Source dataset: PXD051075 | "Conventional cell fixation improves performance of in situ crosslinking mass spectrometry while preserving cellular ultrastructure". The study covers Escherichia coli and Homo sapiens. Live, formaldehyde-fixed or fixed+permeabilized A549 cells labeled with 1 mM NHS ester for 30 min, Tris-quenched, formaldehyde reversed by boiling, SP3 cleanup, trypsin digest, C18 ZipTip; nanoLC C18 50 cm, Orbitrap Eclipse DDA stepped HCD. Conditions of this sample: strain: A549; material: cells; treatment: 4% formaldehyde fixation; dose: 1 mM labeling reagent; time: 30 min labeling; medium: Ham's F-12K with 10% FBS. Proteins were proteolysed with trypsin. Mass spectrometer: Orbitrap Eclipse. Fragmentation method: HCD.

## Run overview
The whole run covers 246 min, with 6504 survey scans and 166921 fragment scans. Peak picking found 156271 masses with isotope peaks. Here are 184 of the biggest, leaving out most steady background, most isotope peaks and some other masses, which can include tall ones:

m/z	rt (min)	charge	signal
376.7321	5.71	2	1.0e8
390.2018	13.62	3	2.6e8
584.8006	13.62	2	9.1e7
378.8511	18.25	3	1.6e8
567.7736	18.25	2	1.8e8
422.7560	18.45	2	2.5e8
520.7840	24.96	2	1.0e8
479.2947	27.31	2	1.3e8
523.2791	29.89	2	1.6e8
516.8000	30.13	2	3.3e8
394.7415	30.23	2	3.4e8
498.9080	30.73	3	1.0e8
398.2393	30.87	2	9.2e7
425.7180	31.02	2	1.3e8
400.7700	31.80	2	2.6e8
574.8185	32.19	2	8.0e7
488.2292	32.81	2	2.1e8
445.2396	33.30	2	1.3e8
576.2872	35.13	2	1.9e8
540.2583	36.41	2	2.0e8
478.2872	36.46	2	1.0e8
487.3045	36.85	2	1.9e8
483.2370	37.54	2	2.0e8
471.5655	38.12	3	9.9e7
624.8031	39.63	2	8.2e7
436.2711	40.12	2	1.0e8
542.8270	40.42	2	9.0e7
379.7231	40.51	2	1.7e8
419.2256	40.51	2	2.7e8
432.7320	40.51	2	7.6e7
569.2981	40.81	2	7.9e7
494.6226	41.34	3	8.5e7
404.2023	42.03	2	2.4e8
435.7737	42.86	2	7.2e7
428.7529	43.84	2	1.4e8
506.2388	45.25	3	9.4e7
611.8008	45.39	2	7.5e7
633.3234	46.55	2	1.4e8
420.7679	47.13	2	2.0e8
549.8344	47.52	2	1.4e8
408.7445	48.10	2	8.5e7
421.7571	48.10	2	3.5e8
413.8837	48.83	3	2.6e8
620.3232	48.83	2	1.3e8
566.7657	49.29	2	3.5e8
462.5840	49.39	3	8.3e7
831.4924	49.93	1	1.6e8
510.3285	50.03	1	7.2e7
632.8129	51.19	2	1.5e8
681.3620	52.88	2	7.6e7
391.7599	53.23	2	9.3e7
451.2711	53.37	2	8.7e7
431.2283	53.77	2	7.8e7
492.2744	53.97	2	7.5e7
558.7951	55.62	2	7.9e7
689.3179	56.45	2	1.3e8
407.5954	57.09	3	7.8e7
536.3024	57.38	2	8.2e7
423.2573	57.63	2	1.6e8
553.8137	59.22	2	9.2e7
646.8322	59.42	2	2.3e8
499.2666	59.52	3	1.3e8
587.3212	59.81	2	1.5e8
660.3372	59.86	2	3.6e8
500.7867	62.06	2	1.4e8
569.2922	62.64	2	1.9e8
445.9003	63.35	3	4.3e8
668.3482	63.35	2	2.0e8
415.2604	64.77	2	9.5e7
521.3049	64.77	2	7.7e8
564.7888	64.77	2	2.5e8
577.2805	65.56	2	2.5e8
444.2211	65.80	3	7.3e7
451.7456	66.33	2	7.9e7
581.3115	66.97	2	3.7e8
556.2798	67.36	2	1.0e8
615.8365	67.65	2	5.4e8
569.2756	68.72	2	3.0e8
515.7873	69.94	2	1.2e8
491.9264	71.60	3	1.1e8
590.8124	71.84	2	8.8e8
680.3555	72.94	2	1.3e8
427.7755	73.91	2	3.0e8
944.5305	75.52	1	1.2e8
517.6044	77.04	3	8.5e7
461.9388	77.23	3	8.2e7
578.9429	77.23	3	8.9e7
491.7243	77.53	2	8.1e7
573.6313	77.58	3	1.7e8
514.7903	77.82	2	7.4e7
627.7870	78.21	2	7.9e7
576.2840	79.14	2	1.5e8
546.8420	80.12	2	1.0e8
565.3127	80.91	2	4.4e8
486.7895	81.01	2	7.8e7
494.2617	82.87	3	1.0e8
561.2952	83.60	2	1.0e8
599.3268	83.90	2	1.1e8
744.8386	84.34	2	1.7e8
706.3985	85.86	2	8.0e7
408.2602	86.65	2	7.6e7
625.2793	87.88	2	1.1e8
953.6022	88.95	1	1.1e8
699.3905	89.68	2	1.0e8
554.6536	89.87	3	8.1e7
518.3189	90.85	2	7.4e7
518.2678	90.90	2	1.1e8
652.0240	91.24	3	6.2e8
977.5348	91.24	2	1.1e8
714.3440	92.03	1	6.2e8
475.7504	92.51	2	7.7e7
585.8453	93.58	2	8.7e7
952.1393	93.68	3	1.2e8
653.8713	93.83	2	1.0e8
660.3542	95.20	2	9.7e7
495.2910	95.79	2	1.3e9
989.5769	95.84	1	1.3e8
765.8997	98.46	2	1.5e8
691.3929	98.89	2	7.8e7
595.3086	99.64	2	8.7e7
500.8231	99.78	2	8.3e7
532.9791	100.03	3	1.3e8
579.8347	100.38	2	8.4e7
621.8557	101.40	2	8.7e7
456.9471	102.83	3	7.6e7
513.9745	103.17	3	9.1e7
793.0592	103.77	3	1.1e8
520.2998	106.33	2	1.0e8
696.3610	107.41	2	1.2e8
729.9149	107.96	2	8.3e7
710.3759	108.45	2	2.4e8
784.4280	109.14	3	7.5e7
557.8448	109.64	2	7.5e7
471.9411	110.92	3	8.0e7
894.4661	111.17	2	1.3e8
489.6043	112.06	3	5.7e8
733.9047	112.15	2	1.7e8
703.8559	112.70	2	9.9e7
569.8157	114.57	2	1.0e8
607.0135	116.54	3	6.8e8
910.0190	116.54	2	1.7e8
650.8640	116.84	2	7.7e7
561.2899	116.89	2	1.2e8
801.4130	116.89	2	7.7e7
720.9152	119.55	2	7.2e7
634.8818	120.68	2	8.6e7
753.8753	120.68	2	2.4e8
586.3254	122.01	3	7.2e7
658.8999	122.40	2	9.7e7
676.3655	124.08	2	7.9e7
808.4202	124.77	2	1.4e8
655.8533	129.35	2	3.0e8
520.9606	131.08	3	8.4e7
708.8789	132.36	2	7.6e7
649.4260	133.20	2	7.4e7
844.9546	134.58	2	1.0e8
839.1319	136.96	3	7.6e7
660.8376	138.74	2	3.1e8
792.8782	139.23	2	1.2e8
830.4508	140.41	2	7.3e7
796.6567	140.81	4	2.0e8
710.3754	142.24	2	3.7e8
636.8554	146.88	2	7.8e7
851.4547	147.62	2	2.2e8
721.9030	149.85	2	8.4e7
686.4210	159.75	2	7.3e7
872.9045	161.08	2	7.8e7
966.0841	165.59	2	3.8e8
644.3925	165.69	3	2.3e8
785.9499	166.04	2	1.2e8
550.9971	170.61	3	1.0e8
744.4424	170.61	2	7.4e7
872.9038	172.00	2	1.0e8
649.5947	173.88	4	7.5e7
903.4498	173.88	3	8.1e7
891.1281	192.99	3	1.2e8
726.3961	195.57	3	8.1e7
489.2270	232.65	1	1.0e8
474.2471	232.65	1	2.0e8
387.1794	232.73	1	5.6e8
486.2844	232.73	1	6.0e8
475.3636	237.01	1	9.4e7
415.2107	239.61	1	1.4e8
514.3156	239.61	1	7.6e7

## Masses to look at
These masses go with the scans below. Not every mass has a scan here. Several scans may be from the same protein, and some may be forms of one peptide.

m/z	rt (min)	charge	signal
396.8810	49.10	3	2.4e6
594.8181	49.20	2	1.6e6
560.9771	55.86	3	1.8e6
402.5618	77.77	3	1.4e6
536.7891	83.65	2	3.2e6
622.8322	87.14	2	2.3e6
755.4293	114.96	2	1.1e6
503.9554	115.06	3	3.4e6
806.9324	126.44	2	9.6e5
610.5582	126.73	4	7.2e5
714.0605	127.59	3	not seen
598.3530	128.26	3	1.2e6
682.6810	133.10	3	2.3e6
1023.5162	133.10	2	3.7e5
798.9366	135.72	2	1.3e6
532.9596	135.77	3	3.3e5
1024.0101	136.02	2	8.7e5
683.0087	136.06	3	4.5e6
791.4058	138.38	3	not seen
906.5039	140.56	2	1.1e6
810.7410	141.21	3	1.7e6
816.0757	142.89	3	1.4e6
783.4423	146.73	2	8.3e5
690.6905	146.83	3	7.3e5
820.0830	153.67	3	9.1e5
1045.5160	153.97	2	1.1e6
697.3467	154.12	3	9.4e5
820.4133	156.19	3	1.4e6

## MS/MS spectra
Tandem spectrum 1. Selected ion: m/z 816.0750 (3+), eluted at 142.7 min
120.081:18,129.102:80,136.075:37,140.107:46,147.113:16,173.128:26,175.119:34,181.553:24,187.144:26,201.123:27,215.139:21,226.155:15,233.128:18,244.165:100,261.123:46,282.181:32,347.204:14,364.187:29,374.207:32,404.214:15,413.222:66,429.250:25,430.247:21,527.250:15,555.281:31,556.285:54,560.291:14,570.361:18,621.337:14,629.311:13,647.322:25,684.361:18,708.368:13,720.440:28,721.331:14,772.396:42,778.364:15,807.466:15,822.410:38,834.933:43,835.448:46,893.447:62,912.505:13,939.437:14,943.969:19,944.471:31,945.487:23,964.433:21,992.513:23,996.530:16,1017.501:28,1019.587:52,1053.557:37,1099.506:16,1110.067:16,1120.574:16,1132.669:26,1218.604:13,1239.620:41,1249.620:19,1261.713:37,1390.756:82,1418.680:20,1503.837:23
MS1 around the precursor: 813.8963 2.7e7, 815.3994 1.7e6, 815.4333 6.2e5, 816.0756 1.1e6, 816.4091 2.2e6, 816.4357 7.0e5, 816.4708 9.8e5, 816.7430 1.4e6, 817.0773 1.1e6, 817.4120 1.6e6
Fragment matches: [(147.113, "y(1)"), (244.165, "y(2)"), (570.361, "y(5)"), (996.530, "y(9)"), (1053.557, "y(10)"), (1239.620, "y(12)"), (684.361, "y(13)²⁺"), (834.933, "y(16)²⁺"), (943.969, "y(18)²⁺"), (1017.501, "y(19)²⁺"), (772.396, "y(21)³⁺"), (413.222, "b(3)"), (560.291, "b(4)"), (647.322, "b(5)"), (778.364, "b(6)"), (129.102, "y(1)-H2O"), (226.155, "y(2)-H2O"), (629.311, "b(5)-H2O"), (429.250, "internal PK(prop)F"), (430.247, "internal PGFK"), (120.081, "imm(F)"), (944.471, "y(18)²⁺ M+1")]
Possible sequences:
* MPK(prop)FSMPGFKGEGPDVDVNLPK: 0.85

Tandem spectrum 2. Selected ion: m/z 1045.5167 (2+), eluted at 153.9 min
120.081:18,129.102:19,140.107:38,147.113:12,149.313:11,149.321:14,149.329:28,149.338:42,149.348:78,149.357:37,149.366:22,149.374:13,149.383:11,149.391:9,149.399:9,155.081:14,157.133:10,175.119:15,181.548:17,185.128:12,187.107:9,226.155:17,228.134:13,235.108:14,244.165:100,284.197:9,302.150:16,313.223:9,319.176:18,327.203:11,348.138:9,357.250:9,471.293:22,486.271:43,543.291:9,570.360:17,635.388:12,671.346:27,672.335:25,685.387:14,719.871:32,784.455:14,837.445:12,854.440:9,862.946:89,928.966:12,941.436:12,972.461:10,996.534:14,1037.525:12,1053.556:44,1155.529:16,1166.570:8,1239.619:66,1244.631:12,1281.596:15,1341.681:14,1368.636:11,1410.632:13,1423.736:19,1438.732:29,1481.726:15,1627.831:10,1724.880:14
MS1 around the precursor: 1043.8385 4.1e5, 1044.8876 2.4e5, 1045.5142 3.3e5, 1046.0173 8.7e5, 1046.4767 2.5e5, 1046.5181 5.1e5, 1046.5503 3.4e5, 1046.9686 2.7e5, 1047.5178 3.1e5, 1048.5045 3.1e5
Relative to scan 1, the neutral mass is about 356.18 Da lighter. Recurring here: scan 1's y(1), y(2), y(5), y(9), y(10) and y(12).
Fragment matches: [(147.113, "y(1)"), (244.165, "y(2)"), (357.250, "y(3)"), (471.293, "y(4)"), (570.360, "y(5)"), (685.387, "y(6)"), (784.455, "y(7)"), (996.534, "y(9)"), (1053.556, "y(10)"), (1239.619, "y(12)"), (1423.736, "y(13)"), (1627.831, "y(15)"), (1724.880, "y(16)"), (862.946, "y(16)²⁺"), (235.108, "b(2)"), (972.461, "b(18)²⁺"), (129.102, "y(1)-H2O"), (226.155, "y(2)-H2O"), (854.440, "y(16)-NH3²⁺"), (348.138, "b(3)-H2O"), (302.150, "internal PGF"), (327.203, "internal VNL"), (486.271, "internal PGFK(prop)"), (543.291, "internal PGFK(prop)G"), (672.335, "internal PGFK(prop)GE"), (120.081, "imm(F)")]
Possible sequences:
* FSMPGFK(prop)GEGPDVDVNLPK: 0.90

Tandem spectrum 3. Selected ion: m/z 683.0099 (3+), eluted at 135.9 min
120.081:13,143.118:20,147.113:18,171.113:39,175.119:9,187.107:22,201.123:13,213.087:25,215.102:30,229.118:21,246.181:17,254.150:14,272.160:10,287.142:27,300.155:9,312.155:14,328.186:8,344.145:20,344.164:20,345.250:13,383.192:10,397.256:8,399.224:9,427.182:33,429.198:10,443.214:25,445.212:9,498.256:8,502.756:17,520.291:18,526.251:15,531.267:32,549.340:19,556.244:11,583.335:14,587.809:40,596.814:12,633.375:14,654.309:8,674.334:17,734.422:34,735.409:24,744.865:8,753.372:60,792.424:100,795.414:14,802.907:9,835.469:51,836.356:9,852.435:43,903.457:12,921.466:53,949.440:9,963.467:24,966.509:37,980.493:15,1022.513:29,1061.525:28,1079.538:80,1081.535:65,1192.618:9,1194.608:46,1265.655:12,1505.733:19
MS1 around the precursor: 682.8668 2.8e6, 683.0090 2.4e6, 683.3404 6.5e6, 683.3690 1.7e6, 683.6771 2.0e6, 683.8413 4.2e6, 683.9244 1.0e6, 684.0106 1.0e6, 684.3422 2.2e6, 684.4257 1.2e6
Fragment matches: [(147.113, "y(1)"), (397.256, "y(3)"), (583.335, "y(4)"), (795.414, "y(6)"), (852.435, "y(7)"), (980.493, "y(8)"), (1505.733, "y(13)"), (753.372, "y(13)²⁺"), (802.907, "y(14)²⁺"), (215.102, "b(2)"), (328.186, "b(3)"), (443.214, "b(4)"), (963.467, "y(8)-NH3"), (744.865, "y(13)-NH3²⁺"), (187.107, "a(2)"), (312.155, "internal DVP"), (344.145, "internal DID"), (427.182, "internal DVPD"), (429.198, "internal DVDV"), (526.251, "internal PDVDV"), (654.309, "internal PDVDVQ")]
Possible sequences:
* VDIDVPDVDVQGPDWHLK: 0.99
Likely also present: VALDMTTLTIMR, charge 2, m/z 682.87; its peaks: b(2) 171.113, y(1) 175.119, b(4) 399.224, y(4) 520.291, y(5) 633.375, y(6) 734.422, y(7) 835.469, y(8) 966.509, y(9) 1081.535, y(11) 1265.655

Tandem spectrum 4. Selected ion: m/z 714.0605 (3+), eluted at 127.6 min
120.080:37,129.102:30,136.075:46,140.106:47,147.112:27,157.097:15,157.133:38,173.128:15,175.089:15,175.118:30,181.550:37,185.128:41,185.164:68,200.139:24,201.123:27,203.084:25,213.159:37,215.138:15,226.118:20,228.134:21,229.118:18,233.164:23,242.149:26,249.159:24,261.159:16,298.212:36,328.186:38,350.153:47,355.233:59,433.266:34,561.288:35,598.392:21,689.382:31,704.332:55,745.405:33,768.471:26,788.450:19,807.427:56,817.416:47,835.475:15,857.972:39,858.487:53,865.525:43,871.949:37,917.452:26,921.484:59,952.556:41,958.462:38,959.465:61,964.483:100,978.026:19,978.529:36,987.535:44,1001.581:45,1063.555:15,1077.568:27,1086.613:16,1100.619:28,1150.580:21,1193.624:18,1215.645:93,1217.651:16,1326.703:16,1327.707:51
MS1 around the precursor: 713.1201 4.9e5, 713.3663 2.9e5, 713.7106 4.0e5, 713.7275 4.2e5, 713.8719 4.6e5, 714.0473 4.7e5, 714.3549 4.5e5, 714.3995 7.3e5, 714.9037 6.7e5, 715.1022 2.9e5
Fragment matches: [(147.112, "y(1)"), (598.392, "y(5)"), (857.972, "y(15)²⁺"), (129.102, "y(1)-H2O"), (355.233, "y(6)-NH3²⁺"), (157.097, "a(2)")]
Possible sequences:
* SPQISMSDIDLNLKGPK(prop)IK: 0.40

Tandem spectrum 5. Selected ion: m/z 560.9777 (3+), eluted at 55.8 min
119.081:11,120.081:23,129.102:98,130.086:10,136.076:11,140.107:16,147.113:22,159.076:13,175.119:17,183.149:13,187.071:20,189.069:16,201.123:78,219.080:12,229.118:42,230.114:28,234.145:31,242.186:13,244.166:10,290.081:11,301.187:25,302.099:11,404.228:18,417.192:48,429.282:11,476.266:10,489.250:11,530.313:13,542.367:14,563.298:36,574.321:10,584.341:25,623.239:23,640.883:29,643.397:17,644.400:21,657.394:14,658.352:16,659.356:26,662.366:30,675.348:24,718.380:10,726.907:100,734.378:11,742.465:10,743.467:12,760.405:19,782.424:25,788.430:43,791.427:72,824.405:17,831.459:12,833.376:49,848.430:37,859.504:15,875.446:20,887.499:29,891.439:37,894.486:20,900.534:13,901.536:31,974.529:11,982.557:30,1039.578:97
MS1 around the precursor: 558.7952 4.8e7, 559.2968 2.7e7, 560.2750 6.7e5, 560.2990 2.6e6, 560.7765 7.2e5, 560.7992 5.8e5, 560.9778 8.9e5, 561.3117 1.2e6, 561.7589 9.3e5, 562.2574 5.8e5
Fragment matches: [(147.113, "y(1)"), (244.166, "y(2)"), (301.187, "y(3)"), (429.282, "y(4)"), (542.367, "y(5)"), (657.394, "y(6)"), (982.557, "y(9)"), (1039.578, "y(10)"), (584.341, "y(11)²⁺"), (640.883, "y(12)²⁺"), (726.907, "y(14)²⁺"), (791.427, "y(15)²⁺"), (229.118, "b(2)"), (129.102, "y(1)-H2O"), (130.086, "y(1)-NH3"), (782.424, "y(15)-H2O²⁺"), (201.123, "a(2)"), (302.099, "internal EGD")]
Possible sequences:
* VEGDLKGPEVDIKGPK: 0.50
* VEGDLKGPEVDLKGPK: 0.50
The I/L forms fit the peaks equally well.

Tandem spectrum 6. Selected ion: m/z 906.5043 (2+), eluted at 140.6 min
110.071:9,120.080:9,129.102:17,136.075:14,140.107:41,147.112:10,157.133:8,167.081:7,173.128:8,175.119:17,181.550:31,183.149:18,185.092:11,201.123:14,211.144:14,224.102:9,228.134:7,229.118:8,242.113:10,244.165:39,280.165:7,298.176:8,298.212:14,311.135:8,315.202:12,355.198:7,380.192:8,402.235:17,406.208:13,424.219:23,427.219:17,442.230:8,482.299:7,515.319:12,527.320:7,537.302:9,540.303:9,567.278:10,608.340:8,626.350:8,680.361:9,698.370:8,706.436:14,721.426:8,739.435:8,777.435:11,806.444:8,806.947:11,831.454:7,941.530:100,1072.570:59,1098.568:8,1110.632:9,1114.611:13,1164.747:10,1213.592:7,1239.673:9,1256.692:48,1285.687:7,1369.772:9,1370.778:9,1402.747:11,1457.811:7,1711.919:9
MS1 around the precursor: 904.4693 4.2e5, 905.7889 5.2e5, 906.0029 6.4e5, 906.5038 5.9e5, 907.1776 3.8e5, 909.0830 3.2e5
Fragment matches: [(147.112, "y(1)"), (244.165, "y(2)"), (315.202, "y(3)"), (402.235, "y(4)"), (515.319, "y(5)"), (941.530, "y(9)"), (1072.570, "y(10)"), (1256.692, "y(11)"), (1369.772, "y(12)"), (777.435, "y(14)²⁺"), (201.123, "b(2)"), (355.198, "b(4)"), (442.230, "b(5)"), (739.435, "b(7)"), (129.102, "y(1)-H2O"), (298.176, "y(3)-NH3"), (626.350, "y(6)-H2O"), (1239.673, "y(11)-NH3"), (424.219, "b(5)-H2O"), (537.302, "b(6)-H2O"), (721.426, "b(7)-H2O"), (173.128, "a(2)"), (167.081, "internal PS-H2O"), (185.092, "internal PS"), (224.102, "internal SGP-H2O"), (242.113, "internal SGP"), (298.212, "internal LK(prop)"), (427.219, "internal PSLE"), (482.299, "internal PSLK(prop)"), (540.303, "internal PSLEI"), (1370.778, "y(12) M+1")]
Possible sequences:
* LSGPSLK(prop)MPSLEISAPK as its M+1 isotope: 0.90

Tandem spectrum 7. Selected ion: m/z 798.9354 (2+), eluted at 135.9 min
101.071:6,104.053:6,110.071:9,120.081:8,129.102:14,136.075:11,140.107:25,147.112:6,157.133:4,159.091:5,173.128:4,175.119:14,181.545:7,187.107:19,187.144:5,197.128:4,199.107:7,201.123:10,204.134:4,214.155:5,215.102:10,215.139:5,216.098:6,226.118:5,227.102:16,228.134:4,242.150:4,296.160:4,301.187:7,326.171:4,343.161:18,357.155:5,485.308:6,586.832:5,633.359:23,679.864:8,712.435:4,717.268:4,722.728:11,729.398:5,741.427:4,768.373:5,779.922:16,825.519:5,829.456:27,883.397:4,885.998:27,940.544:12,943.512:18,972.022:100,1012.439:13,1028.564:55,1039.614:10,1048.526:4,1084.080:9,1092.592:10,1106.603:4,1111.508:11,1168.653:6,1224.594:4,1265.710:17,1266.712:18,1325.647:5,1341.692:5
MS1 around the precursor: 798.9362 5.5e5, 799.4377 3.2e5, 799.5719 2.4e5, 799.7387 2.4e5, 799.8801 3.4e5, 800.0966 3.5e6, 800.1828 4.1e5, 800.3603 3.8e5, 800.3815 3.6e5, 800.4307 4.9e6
Fragment matches: [(147.112, "y(1)"), (301.187, "y(3)"), (485.308, "y(4)"), (712.435, "y(6)"), (825.519, "y(7)"), (940.544, "y(8)"), (1039.614, "y(9)"), (1168.653, "y(10)"), (1265.710, "y(11)"), (633.359, "y(11)²⁺"), (201.123, "b(2)"), (129.102, "y(1)-H2O"), (173.128, "a(2)"), (104.053, "imm(M)"), (1266.712, "y(11) M+1")]
Possible sequences:
* ISMPEVDLNLK(prop)GPK: 0.90

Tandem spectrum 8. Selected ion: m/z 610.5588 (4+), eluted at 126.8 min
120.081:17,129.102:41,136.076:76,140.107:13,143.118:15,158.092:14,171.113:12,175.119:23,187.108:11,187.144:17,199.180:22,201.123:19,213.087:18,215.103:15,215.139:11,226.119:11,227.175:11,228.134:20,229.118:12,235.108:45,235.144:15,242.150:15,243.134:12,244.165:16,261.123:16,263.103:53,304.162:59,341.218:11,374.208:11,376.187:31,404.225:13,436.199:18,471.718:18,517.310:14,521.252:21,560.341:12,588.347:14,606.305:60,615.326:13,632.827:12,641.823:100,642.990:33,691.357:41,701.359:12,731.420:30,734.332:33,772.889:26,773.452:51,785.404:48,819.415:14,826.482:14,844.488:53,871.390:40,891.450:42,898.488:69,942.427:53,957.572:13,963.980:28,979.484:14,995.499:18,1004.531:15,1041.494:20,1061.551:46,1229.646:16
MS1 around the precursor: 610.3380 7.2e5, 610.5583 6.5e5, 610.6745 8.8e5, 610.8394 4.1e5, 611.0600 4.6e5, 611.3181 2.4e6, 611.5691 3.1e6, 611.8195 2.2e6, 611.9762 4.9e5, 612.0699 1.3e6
Fragment matches: [(244.165, "y(2)"), (632.827, "y(10)²⁺"), (701.359, "y(11)²⁺"), (963.980, "y(16)²⁺"), (642.990, "y(16)³⁺"), (215.103, "b(2)"), (129.102, "y(1)-H2O"), (187.108, "a(2)"), (606.305, "precursor-NH3⁴⁺")]
Possible sequences:
* VDINAPDVDVHGPDWHLK(prop)MPK: 0.30

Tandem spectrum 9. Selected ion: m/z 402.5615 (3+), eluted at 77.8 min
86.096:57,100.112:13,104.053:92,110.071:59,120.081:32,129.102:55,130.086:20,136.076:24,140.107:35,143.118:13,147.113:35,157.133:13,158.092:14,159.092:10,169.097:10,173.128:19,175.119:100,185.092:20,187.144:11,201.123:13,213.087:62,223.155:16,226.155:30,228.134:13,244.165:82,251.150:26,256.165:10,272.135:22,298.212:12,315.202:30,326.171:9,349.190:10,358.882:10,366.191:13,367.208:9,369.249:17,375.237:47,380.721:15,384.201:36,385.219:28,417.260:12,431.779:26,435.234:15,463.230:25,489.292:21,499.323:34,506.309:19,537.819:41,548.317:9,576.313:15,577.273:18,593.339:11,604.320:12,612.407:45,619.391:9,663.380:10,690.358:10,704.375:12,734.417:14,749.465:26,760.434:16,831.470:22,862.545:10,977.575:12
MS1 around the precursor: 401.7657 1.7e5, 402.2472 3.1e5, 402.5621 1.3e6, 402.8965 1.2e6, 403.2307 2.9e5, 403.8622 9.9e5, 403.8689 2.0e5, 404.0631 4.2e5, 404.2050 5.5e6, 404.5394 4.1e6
Fragment matches: [(147.113, "y(1)"), (244.165, "y(2)"), (315.202, "y(3)"), (499.323, "y(4)"), (612.407, "y(5)"), (749.465, "y(6)"), (375.237, "y(6)²⁺"), (862.545, "y(7)"), (431.779, "y(7)²⁺"), (977.575, "y(8)"), (489.292, "y(8)²⁺"), (537.819, "y(9)²⁺"), (358.882, "y(9)³⁺"), (129.102, "y(1)-H2O"), (130.086, "y(1)-NH3"), (226.155, "y(2)-H2O"), (169.097, "internal AP"), (185.092, "internal PD-CO"), (213.087, "internal PD"), (223.155, "internal LH-CO"), (251.150, "internal LH"), (256.165, "internal K(prop)A"), (298.212, "internal LK(prop)"), (326.171, "internal PDL"), (369.249, "internal LK(prop)A"), (463.230, "internal PDLH"), (506.309, "internal HLK(prop)A"), (576.313, "internal PDLHL"), (760.434, "internal PDLHLK(prop)"), (86.096, "imm(L/I)"), (104.053, "imm(M)"), (110.071, "imm(H)")]
Possible sequences:
* MPDLHLK(prop)APK: 0.90

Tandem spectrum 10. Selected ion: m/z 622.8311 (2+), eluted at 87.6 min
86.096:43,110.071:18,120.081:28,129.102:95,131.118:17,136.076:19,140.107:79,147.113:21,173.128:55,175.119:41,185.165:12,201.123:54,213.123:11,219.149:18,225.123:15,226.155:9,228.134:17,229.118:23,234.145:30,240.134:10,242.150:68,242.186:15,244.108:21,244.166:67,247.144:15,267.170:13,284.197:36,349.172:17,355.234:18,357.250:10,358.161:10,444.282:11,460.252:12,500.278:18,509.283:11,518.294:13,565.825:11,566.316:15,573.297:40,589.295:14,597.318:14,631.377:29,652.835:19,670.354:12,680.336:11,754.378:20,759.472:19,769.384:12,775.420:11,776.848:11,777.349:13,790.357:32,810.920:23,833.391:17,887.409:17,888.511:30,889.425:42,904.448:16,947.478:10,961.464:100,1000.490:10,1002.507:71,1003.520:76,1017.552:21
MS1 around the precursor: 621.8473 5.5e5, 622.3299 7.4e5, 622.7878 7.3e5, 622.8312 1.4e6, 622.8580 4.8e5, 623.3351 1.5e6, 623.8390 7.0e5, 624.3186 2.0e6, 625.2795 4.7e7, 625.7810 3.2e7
Fragment matches: [(147.113, "y(1)"), (244.166, "y(2)"), (357.250, "y(3)"), (444.282, "y(4)"), (904.448, "y(8)"), (961.464, "y(9)"), (573.297, "y(10)²⁺"), (284.197, "b(2)"), (129.102, "y(1)-H2O"), (226.155, "y(2)-H2O"), (267.170, "b(2)-NH3"), (86.096, "imm(L/I)")]
Possible sequences:
* VK(prop)GDMDVSLPK: 0.90

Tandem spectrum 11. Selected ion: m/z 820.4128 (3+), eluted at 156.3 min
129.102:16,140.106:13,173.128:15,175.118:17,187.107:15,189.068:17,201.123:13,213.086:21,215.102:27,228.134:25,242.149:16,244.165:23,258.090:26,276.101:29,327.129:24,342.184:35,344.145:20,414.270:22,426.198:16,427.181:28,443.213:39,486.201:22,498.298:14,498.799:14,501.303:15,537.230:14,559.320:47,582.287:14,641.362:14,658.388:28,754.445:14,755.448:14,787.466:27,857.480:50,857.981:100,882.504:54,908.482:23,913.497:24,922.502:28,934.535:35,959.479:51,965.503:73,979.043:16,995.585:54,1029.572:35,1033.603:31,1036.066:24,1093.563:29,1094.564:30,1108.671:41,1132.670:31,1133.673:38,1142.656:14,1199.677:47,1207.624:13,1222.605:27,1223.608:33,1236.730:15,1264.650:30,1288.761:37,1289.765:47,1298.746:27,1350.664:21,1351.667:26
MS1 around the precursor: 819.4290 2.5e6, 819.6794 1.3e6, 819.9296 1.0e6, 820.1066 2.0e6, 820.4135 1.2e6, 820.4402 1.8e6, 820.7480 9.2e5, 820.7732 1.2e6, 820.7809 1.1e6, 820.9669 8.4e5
Fragment matches: [(244.165, "y(2)"), (559.320, "y(4)"), (1207.624, "y(9)"), (1264.650, "y(10)"), (959.479, "y(16)²⁺"), (215.102, "b(2)"), (443.213, "b(4)"), (129.102, "y(1)-H2O"), (187.107, "a(2)")]
Possible sequences:
* VDIDVPDVDVQGPDWHLK(prop)MPK: 0.40

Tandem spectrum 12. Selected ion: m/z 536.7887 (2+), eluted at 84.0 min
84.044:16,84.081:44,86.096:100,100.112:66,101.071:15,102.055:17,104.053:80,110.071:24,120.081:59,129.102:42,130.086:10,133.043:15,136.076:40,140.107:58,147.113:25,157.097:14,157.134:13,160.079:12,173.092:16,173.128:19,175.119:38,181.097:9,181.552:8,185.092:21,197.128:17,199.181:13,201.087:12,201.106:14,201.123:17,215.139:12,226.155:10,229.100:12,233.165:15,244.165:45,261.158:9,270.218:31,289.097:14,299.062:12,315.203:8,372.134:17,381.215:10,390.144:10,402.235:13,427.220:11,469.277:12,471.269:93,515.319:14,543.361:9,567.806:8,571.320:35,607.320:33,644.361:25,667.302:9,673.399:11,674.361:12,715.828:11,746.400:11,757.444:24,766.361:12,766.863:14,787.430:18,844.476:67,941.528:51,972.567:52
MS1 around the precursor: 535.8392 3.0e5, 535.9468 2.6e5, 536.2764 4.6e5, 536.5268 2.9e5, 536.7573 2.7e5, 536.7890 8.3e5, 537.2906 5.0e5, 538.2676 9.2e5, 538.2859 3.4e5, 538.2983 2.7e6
Fragment matches: [(147.113, "y(1)"), (244.165, "y(2)"), (315.203, "y(3)"), (402.235, "y(4)"), (515.319, "y(5)"), (644.361, "y(6)"), (757.444, "y(7)"), (844.476, "y(8)"), (941.528, "y(9)"), (471.269, "y(9)²⁺"), (229.100, "b(2)"), (129.102, "y(1)-H2O"), (130.086, "y(1)-NH3"), (226.155, "y(2)-H2O"), (201.106, "a(2)"), (427.220, "internal PSLE"), (84.044, "imm(E-H2O)"), (84.081, "imm(K-NH3)"), (86.096, "imm(L/I)"), (102.055, "imm(E)"), (104.053, "imm(M)")]
Possible sequences:
* MPSLEISAPK: 0.99

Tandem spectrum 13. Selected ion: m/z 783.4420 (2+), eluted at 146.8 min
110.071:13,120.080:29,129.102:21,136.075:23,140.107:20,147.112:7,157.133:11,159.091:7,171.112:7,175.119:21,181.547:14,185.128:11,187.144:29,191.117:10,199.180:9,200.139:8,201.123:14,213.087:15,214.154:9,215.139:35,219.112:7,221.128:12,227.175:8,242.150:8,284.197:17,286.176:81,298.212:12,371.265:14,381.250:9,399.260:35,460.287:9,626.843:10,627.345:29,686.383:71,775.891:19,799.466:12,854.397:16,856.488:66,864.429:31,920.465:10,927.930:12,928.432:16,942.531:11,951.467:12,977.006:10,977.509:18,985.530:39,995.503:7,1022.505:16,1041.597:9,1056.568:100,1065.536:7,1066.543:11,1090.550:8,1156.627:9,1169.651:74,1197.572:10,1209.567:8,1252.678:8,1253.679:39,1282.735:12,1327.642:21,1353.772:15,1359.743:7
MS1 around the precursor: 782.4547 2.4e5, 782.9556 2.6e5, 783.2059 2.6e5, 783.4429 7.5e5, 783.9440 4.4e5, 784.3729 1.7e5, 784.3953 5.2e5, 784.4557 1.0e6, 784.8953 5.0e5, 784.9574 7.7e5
Fragment matches: none made
Possible sequences: not identified

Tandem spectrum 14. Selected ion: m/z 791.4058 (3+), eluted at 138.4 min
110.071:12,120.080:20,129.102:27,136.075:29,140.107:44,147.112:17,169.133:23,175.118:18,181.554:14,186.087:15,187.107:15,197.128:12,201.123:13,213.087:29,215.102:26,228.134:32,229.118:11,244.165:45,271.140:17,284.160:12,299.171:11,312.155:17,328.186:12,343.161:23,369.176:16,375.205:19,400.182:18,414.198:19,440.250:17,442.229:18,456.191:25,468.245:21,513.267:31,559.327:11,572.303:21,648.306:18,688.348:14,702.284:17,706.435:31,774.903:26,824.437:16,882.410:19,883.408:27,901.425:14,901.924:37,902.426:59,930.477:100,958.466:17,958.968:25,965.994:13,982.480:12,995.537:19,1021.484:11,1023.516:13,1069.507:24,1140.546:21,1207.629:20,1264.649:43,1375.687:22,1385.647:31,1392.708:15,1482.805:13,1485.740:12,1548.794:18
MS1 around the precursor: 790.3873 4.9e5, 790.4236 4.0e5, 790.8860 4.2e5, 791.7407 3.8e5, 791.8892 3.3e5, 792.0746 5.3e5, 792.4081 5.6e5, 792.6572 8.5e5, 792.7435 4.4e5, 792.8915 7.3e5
Fragment matches: [(147.112, "y(1)"), (244.165, "y(2)"), (375.205, "y(3)"), (559.327, "y(4)"), (1207.629, "y(9)"), (1264.649, "y(10)"), (1392.708, "y(11)"), (1548.794, "y(13)"), (774.903, "y(13)²⁺"), (824.437, "y(14)²⁺"), (930.477, "y(16)²⁺"), (965.994, "y(17)²⁺"), (215.102, "b(2)"), (328.186, "b(3)"), (442.229, "b(4)"), (513.267, "b(5)"), (129.102, "y(1)-H2O"), (1375.687, "y(11)-NH3"), (688.348, "y(11)-NH3²⁺"), (187.107, "a(2)"), (299.171, "internal INA"), (312.155, "internal PDV"), (343.161, "internal DIN"), (369.176, "internal PDVG"), (414.198, "internal DINA"), (456.191, "internal GPDW"), (468.245, "internal PDVGV"), (110.071, "imm(H)")]
Possible sequences:
* VDINAPDVGVQGPDWHLK(prop)MPK: 0.90

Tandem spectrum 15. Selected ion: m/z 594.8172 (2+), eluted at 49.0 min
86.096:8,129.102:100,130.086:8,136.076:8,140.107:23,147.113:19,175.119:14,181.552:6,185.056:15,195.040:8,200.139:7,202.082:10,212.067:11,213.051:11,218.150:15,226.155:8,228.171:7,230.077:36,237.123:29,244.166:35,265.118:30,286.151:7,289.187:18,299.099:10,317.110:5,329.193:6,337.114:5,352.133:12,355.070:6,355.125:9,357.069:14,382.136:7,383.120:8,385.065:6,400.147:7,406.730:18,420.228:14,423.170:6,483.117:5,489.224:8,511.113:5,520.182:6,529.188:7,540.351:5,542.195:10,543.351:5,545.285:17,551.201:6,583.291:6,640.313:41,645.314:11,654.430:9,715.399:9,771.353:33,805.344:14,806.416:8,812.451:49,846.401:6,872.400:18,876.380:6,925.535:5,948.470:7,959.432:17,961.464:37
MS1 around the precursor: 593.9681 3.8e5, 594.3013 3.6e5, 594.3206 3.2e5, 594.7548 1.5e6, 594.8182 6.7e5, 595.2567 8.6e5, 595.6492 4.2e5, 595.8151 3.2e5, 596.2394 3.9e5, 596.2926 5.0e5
Against scan 10, the neutral mass is about 56.03 Da lighter. The peaks in common include scan 10's y(1), y(2) and y(9). Shifted by that mass, divided by the ion's charge: scan 10's b(2) to 228.171, y(10)²⁺ to 545.285.
Fragment matches: [(147.113, "y(1)"), (244.166, "y(2)"), (543.351, "y(5)"), (961.464, "y(9)"), (545.285, "y(10)²⁺"), (228.171, "b(2)"), (129.102, "y(1)-H2O"), (130.086, "y(1)-NH3"), (226.155, "y(2)-H2O"), (86.096, "imm(L/I)")]
Possible sequences:
* VKGDMDVSLPK: 0.90
Likely also present: DNSTMGYMAAK, charge 2, m/z 594.75; its peaks: y(2) 218.150, b(2) 230.077, y(3) 289.187, b(3) 317.110, y(4) 420.228, y(5) 583.291, y(6) 640.313, y(7) 771.353, y(8) 872.400, y(9) 959.432

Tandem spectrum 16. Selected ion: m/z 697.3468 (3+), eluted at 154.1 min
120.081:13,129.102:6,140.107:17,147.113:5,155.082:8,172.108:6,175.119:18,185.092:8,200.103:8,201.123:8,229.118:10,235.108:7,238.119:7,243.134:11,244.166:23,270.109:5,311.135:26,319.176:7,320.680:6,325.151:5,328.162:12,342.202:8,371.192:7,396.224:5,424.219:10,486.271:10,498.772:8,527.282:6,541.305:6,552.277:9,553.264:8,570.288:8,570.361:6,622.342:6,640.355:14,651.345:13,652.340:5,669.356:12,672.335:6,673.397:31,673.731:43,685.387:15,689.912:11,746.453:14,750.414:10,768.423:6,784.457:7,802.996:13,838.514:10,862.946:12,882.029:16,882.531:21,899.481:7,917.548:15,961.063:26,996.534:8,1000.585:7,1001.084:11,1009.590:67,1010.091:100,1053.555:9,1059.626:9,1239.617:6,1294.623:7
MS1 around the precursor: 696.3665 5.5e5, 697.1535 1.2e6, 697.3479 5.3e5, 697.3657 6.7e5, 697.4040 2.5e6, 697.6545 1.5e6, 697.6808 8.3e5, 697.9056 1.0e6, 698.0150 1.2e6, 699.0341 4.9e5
The same neutral mass as scan 2, in a different charge state and at about the same time. Shared peaks include scan 2's y(2), y(5), y(6), y(7), y(9), y(10), y(12) and y(16)²⁺.
Fragment matches: [(147.113, "y(1)"), (244.166, "y(2)"), (570.361, "y(5)"), (685.387, "y(6)"), (784.457, "y(7)"), (899.481, "y(8)"), (996.534, "y(9)"), (498.772, "y(9)²⁺"), (1053.555, "y(10)"), (527.282, "y(10)²⁺"), (1239.617, "y(12)"), (862.946, "y(16)²⁺"), (235.108, "b(2)"), (129.102, "y(1)-H2O"), (120.081, "imm(F)")]
Possible sequences:
* FSMPGFK(prop)GEGPDVDVNLPK: 0.85

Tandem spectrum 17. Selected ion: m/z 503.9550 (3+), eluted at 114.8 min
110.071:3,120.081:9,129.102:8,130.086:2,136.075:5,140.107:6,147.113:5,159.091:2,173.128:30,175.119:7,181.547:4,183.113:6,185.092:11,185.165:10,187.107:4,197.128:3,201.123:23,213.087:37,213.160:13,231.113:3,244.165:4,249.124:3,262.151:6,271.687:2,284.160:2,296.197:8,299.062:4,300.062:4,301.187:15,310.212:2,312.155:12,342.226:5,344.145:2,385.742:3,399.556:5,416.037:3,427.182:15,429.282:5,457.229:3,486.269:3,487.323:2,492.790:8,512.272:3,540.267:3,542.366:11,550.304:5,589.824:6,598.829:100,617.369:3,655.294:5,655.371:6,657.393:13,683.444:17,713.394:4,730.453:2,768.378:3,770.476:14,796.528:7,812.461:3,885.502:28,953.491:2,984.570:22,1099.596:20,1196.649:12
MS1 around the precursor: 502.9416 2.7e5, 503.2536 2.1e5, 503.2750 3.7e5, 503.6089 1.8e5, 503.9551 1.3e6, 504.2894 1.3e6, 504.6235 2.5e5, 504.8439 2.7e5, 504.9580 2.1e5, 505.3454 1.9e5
Fragment matches: [(147.113, "y(1)"), (244.165, "y(2)"), (301.187, "y(3)"), (429.282, "y(4)"), (542.366, "y(5)"), (271.687, "y(5)²⁺"), (657.393, "y(6)"), (770.476, "y(7)"), (385.742, "y(7)²⁺"), (885.502, "y(8)"), (984.570, "y(9)"), (492.790, "y(9)²⁺"), (1099.596, "y(10)"), (550.304, "y(10)²⁺"), (1196.649, "y(11)"), (598.829, "y(11)²⁺"), (399.556, "y(11)³⁺"), (655.371, "y(12)²⁺"), (201.123, "b(2)"), (129.102, "y(1)-H2O"), (130.086, "y(1)-NH3"), (284.160, "y(3)-NH3"), (589.824, "y(11)-H2O²⁺"), (183.113, "b(2)-H2O"), (296.197, "b(3)-H2O"), (173.128, "a(2)"), (185.092, "internal PD-CO"), (213.087, "internal PD"), (312.155, "internal PDV"), (344.145, "internal DLD"), (427.182, "internal PDVD"), (457.229, "internal DLDL"), (540.267, "internal PDVDL"), (655.294, "internal PDVDLD")]
Possible sequences:
* ISIPDVDLDLKGPK: 0.99

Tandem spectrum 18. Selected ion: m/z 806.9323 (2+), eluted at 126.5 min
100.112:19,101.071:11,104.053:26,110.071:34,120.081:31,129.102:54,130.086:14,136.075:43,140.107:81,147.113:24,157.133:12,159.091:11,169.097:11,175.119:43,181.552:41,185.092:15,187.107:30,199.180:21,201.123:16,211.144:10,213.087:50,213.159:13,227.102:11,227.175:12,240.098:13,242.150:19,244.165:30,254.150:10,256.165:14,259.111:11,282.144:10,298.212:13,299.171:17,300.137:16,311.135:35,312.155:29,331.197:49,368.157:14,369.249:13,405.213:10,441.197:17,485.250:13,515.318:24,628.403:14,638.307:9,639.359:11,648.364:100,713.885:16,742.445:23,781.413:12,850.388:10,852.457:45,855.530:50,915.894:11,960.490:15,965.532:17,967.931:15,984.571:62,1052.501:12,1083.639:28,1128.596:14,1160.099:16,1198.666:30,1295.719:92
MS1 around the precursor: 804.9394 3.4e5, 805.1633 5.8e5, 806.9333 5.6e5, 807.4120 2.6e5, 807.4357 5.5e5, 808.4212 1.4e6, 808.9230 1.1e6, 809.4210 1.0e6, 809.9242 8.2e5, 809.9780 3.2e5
Fragment matches: [(147.113, "y(1)"), (244.165, "y(2)"), (331.197, "y(3)"), (515.318, "y(4)"), (628.403, "y(5)"), (742.445, "y(6)"), (855.530, "y(7)"), (984.571, "y(8)"), (1083.639, "y(9)"), (1198.666, "y(10)"), (1295.719, "y(11)"), (648.364, "y(11)²⁺"), (713.885, "y(12)²⁺"), (187.107, "b(2)"), (129.102, "y(1)-H2O"), (130.086, "y(1)-NH3"), (639.359, "y(11)-H2O²⁺"), (169.097, "b(2)-H2O"), (300.137, "b(3)-H2O"), (185.092, "internal SP"), (213.087, "internal PD"), (298.212, "internal LK(prop)"), (312.155, "internal PDV"), (441.197, "internal PDVE"), (104.053, "imm(M)")]
Possible sequences:
* VSMPDVELNLK(prop)SPK: 0.90

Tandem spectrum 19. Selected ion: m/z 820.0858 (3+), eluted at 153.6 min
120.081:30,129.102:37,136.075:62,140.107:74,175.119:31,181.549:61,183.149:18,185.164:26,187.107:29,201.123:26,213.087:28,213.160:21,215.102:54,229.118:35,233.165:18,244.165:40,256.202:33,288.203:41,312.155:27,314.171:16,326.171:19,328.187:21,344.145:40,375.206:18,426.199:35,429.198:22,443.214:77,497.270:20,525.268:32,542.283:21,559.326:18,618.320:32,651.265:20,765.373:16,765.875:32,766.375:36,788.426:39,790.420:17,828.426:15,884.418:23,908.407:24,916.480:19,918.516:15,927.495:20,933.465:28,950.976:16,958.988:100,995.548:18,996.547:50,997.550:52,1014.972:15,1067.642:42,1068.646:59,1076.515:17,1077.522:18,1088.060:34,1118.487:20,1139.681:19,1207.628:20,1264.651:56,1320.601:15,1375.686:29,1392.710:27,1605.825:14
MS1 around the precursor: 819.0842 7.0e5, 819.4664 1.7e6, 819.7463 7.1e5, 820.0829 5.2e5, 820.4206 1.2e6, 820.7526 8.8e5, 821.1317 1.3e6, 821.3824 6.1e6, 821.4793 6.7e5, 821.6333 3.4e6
Fragment matches: [(244.165, "y(2)"), (375.206, "y(3)"), (559.326, "y(4)"), (995.548, "y(7)"), (1207.628, "y(9)"), (1264.651, "y(10)"), (1392.710, "y(11)"), (1605.825, "y(13)"), (958.988, "y(16)²⁺"), (215.102, "b(2)"), (328.187, "b(3)"), (443.214, "b(4)"), (542.283, "b(5)"), (129.102, "y(1)-H2O"), (1375.686, "y(11)-NH3"), (187.107, "a(2)"), (312.155, "internal DVP"), (344.145, "internal DID"), (426.199, "internal PDVN"), (525.268, "internal PDVNV")]
Possible sequences:
* VDIDVPDVNVQGPDWHLK(prop)MPK: 0.90

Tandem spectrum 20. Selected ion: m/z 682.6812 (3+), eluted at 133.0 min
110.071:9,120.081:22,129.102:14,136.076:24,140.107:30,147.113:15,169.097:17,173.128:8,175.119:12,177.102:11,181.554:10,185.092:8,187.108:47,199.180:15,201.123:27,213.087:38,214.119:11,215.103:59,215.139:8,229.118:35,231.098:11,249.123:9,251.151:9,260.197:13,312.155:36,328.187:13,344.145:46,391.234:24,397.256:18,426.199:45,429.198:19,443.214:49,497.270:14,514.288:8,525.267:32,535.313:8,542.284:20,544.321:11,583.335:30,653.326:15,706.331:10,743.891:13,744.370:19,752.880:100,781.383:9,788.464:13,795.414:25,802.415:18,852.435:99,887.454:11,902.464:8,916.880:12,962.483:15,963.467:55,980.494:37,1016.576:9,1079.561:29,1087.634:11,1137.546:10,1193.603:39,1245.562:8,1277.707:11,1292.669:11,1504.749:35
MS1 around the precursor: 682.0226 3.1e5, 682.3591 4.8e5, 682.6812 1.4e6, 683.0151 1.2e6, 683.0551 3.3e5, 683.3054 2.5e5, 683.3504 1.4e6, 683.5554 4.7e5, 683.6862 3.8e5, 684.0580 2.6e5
Against scan 19, this peptide measures about 412.21 Da lighter. Recurring here: scan 19's b(2), b(3), b(4) and b(5). Shifted by that mass: scan 19's y(4) to 147.113 (y(1) here), y(7) to 583.335 (y(4) here), y(9) to 795.414 (y(6) here), y(10) to 852.435 (y(7) here), y(11) to 980.494 (y(8) here).
Fragment matches: [(147.113, "y(1)"), (260.197, "y(2)"), (397.256, "y(3)"), (583.335, "y(4)"), (795.414, "y(6)"), (852.435, "y(7)"), (980.494, "y(8)"), (1079.561, "y(9)"), (1193.603, "y(10)"), (1292.669, "y(11)"), (1504.749, "y(13)"), (752.880, "y(13)²⁺"), (802.415, "y(14)²⁺"), (215.103, "b(2)"), (328.187, "b(3)"), (443.214, "b(4)"), (542.284, "b(5)"), (129.102, "y(1)-H2O"), (962.483, "y(8)-H2O"), (963.467, "y(8)-NH3"), (744.370, "y(13)-NH3²⁺"), (187.108, "a(2)"), (514.288, "a(5)"), (185.092, "internal PD-CO"), (201.123, "internal DI-CO"), (213.087, "internal PD"), (214.119, "internal VN"), (229.118, "internal DI"), (251.151, "internal HL"), (312.155, "internal DVP"), (344.145, "internal DID"), (426.199, "internal PDVN"), (525.267, "internal PDVNV"), (653.326, "internal PDVNVQ"), (110.071, "imm(H)")]
Possible sequences:
* VDIDVPDVNVQGPDWHLK: 0.99

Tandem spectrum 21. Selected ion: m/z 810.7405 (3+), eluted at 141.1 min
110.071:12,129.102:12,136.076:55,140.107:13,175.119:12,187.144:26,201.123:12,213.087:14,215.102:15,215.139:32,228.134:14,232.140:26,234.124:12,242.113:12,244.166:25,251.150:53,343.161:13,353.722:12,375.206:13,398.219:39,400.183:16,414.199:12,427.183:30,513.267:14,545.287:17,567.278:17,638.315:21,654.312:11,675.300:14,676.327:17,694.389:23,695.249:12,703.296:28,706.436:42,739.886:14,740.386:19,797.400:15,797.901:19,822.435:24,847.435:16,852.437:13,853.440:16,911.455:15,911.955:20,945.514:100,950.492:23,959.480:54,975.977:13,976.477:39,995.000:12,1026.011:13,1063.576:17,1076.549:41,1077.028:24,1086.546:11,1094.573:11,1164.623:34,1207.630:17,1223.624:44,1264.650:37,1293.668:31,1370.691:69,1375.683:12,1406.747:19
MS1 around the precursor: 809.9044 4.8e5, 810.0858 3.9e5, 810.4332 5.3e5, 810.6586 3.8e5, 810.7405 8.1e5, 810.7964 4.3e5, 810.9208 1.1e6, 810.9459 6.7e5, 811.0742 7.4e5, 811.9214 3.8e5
Fragment matches: [(244.166, "y(2)"), (375.206, "y(3)"), (1207.630, "y(9)"), (1264.650, "y(10)"), (853.440, "y(14)²⁺"), (959.480, "y(16)²⁺"), (995.000, "y(17)²⁺"), (215.102, "b(2)"), (513.267, "b(5)"), (129.102, "y(1)-H2O"), (1375.683, "y(11)-NH3"), (110.071, "imm(H)")]
Possible sequences:
* VDINAPDVDVQGPDWHLK(prop)MPK: 0.40

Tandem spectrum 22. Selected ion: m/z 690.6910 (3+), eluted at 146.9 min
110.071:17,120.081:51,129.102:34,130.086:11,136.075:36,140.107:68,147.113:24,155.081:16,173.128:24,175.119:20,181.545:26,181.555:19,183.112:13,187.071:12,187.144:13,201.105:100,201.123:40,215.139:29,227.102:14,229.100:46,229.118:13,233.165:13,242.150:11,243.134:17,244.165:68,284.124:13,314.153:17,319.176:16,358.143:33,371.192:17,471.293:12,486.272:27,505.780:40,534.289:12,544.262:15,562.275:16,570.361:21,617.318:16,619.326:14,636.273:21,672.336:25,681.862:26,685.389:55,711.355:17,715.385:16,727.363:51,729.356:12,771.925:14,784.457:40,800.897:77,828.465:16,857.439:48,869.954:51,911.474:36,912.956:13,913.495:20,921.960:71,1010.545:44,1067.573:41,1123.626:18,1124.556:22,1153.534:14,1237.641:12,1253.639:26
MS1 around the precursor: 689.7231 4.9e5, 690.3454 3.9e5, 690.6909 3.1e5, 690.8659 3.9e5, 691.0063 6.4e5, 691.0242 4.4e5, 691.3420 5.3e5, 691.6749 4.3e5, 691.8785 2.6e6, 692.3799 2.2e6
Fragment matches: [(147.113, "y(1)"), (244.165, "y(2)"), (471.293, "y(4)"), (570.361, "y(5)"), (685.389, "y(6)"), (784.457, "y(7)"), (913.495, "y(8)"), (1010.545, "y(9)"), (505.780, "y(9)²⁺"), (1067.573, "y(10)"), (534.289, "y(10)²⁺"), (1253.639, "y(12)"), (869.954, "y(16)²⁺"), (201.123, "b(2)"), (129.102, "y(1)-H2O"), (130.086, "y(1)-NH3"), (183.112, "b(2)-H2O"), (314.153, "b(3)-H2O"), (173.128, "a(2)"), (284.124, "internal EGP"), (371.192, "internal K(prop)GE"), (486.272, "internal PGFK(prop)"), (672.336, "internal PGFK(prop)GE"), (120.081, "imm(F)")]
Possible sequences:
* ISMPGFK(prop)GEGPEVDVNLPK: 0.90

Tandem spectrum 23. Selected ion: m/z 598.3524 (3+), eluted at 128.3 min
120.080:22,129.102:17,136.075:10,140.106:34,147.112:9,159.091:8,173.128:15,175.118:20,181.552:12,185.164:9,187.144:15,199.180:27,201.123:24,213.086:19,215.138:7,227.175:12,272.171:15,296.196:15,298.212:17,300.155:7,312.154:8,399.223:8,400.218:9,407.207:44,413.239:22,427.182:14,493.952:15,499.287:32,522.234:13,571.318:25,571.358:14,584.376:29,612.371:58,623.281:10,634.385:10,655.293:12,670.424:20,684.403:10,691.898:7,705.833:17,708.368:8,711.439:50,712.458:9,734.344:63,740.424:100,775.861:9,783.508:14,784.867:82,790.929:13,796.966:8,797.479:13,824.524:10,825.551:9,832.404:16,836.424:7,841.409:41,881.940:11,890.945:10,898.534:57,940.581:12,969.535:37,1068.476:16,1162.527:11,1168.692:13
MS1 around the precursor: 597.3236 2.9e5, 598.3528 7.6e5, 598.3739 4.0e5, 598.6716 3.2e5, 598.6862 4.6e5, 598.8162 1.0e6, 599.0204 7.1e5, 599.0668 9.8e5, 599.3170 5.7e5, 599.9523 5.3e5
Compared with scan 17, the neutral mass is about 283.19 Da heavier. The peaks in common include scan 17's b(2) and y(1). Shifted by that mass, divided by the ion's charge: scan 17's y(3) to 584.376 (y(5) here), y(5) to 825.551 (y(7) here), y(6) to 940.581 (y(8) here), y(8) to 1168.692 (y(10) here), y(9)²⁺ to 634.385 (y(11)²⁺ here).
Fragment matches: [(147.112, "y(1)"), (584.376, "y(5)"), (825.551, "y(7)"), (940.581, "y(8)"), (1168.692, "y(10)"), (634.385, "y(11)²⁺"), (691.898, "y(12)²⁺"), (740.424, "y(13)²⁺"), (493.952, "y(13)³⁺"), (796.966, "y(14)²⁺"), (201.123, "b(2)"), (129.102, "y(1)-H2O"), (296.196, "b(3)-H2O"), (173.128, "a(2)")]
Possible sequences:
* ISIPDVDLDLKGPK(prop)VK: 0.90

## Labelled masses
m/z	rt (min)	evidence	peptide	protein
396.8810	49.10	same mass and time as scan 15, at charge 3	VKGDMDVSLPK	AHNAK
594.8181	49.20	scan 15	VKGDMDVSLPK	AHNAK
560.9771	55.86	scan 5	VEGDLKGPEVDIKGPK (I or L uncertain)	AHNAK
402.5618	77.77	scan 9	MPDLHLK(prop)APK	AHNAK
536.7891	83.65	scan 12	MPSLEISAPK	AHNAK
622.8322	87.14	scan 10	VK(prop)GDMDVSLPK	AHNAK
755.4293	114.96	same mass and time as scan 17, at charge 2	ISIPDVDLDLKGPK	AHNAK
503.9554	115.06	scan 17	ISIPDVDLDLKGPK	AHNAK
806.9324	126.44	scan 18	VSMPDVELNLK(prop)SPK	AHNAK
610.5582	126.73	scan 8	VDINAPDVDVHGPDWHLK(prop)MPK (only a guess)	AHNAK, if the peptide is right
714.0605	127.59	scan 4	SPQISMSDIDLNLKGPK(prop)IK (only a guess)	AHNAK, if the peptide is right
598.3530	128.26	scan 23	ISIPDVDLDLKGPK(prop)VK	AHNAK
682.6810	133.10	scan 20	VDIDVPDVNVQGPDWHLK	AHNAK
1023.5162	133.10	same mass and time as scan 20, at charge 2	VDIDVPDVNVQGPDWHLK	AHNAK
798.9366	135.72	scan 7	ISMPEVDLNLK(prop)GPK	AHNAK
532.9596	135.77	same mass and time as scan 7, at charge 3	ISMPEVDLNLK(prop)GPK	AHNAK
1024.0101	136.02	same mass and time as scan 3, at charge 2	VDIDVPDVDVQGPDWHLK	AHNAK
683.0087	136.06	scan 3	VDIDVPDVDVQGPDWHLK	AHNAK
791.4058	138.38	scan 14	VDINAPDVGVQGPDWHLK(prop)MPK	AHNAK
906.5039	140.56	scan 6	LSGPSLK(prop)MPSLEISAPK as its M+1 isotope	AHNAK
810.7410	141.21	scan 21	VDINAPDVDVQGPDWHLK(prop)MPK (only a guess)	AHNAK, if the peptide is right
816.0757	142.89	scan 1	MPK(prop)FSMPGFKGEGPDVDVNLPK	AHNAK
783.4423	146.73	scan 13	unassigned	-
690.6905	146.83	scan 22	ISMPGFK(prop)GEGPEVDVNLPK	AHNAK
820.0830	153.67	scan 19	VDIDVPDVNVQGPDWHLK(prop)MPK	AHNAK
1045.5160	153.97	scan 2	FSMPGFK(prop)GEGPDVDVNLPK	AHNAK
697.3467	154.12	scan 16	FSMPGFK(prop)GEGPDVDVNLPK	AHNAK
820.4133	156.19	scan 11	VDIDVPDVDVQGPDWHLK(prop)MPK (only a guess)	AHNAK, if the peptide is right

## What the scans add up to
- Scans 1, 2, 3, 5, 6, 7, 9, 10, 12, 14, 15, 16, 17, 18, 19, 20, 22 and 23: 16 peptides of Neuroblast differentiation-associated protein AHNAK (AHNAK, Q09666). These scans cover residues 2604-2640, 2876-2896, 3027-3048, 3105-3115, 3158-3176, 3415-3428, 4119-4142, 4170-4187, 4849-4864 and 4899-4915 of its 5890 residues. Scans 4, 8, 11 and 21 may belong here too.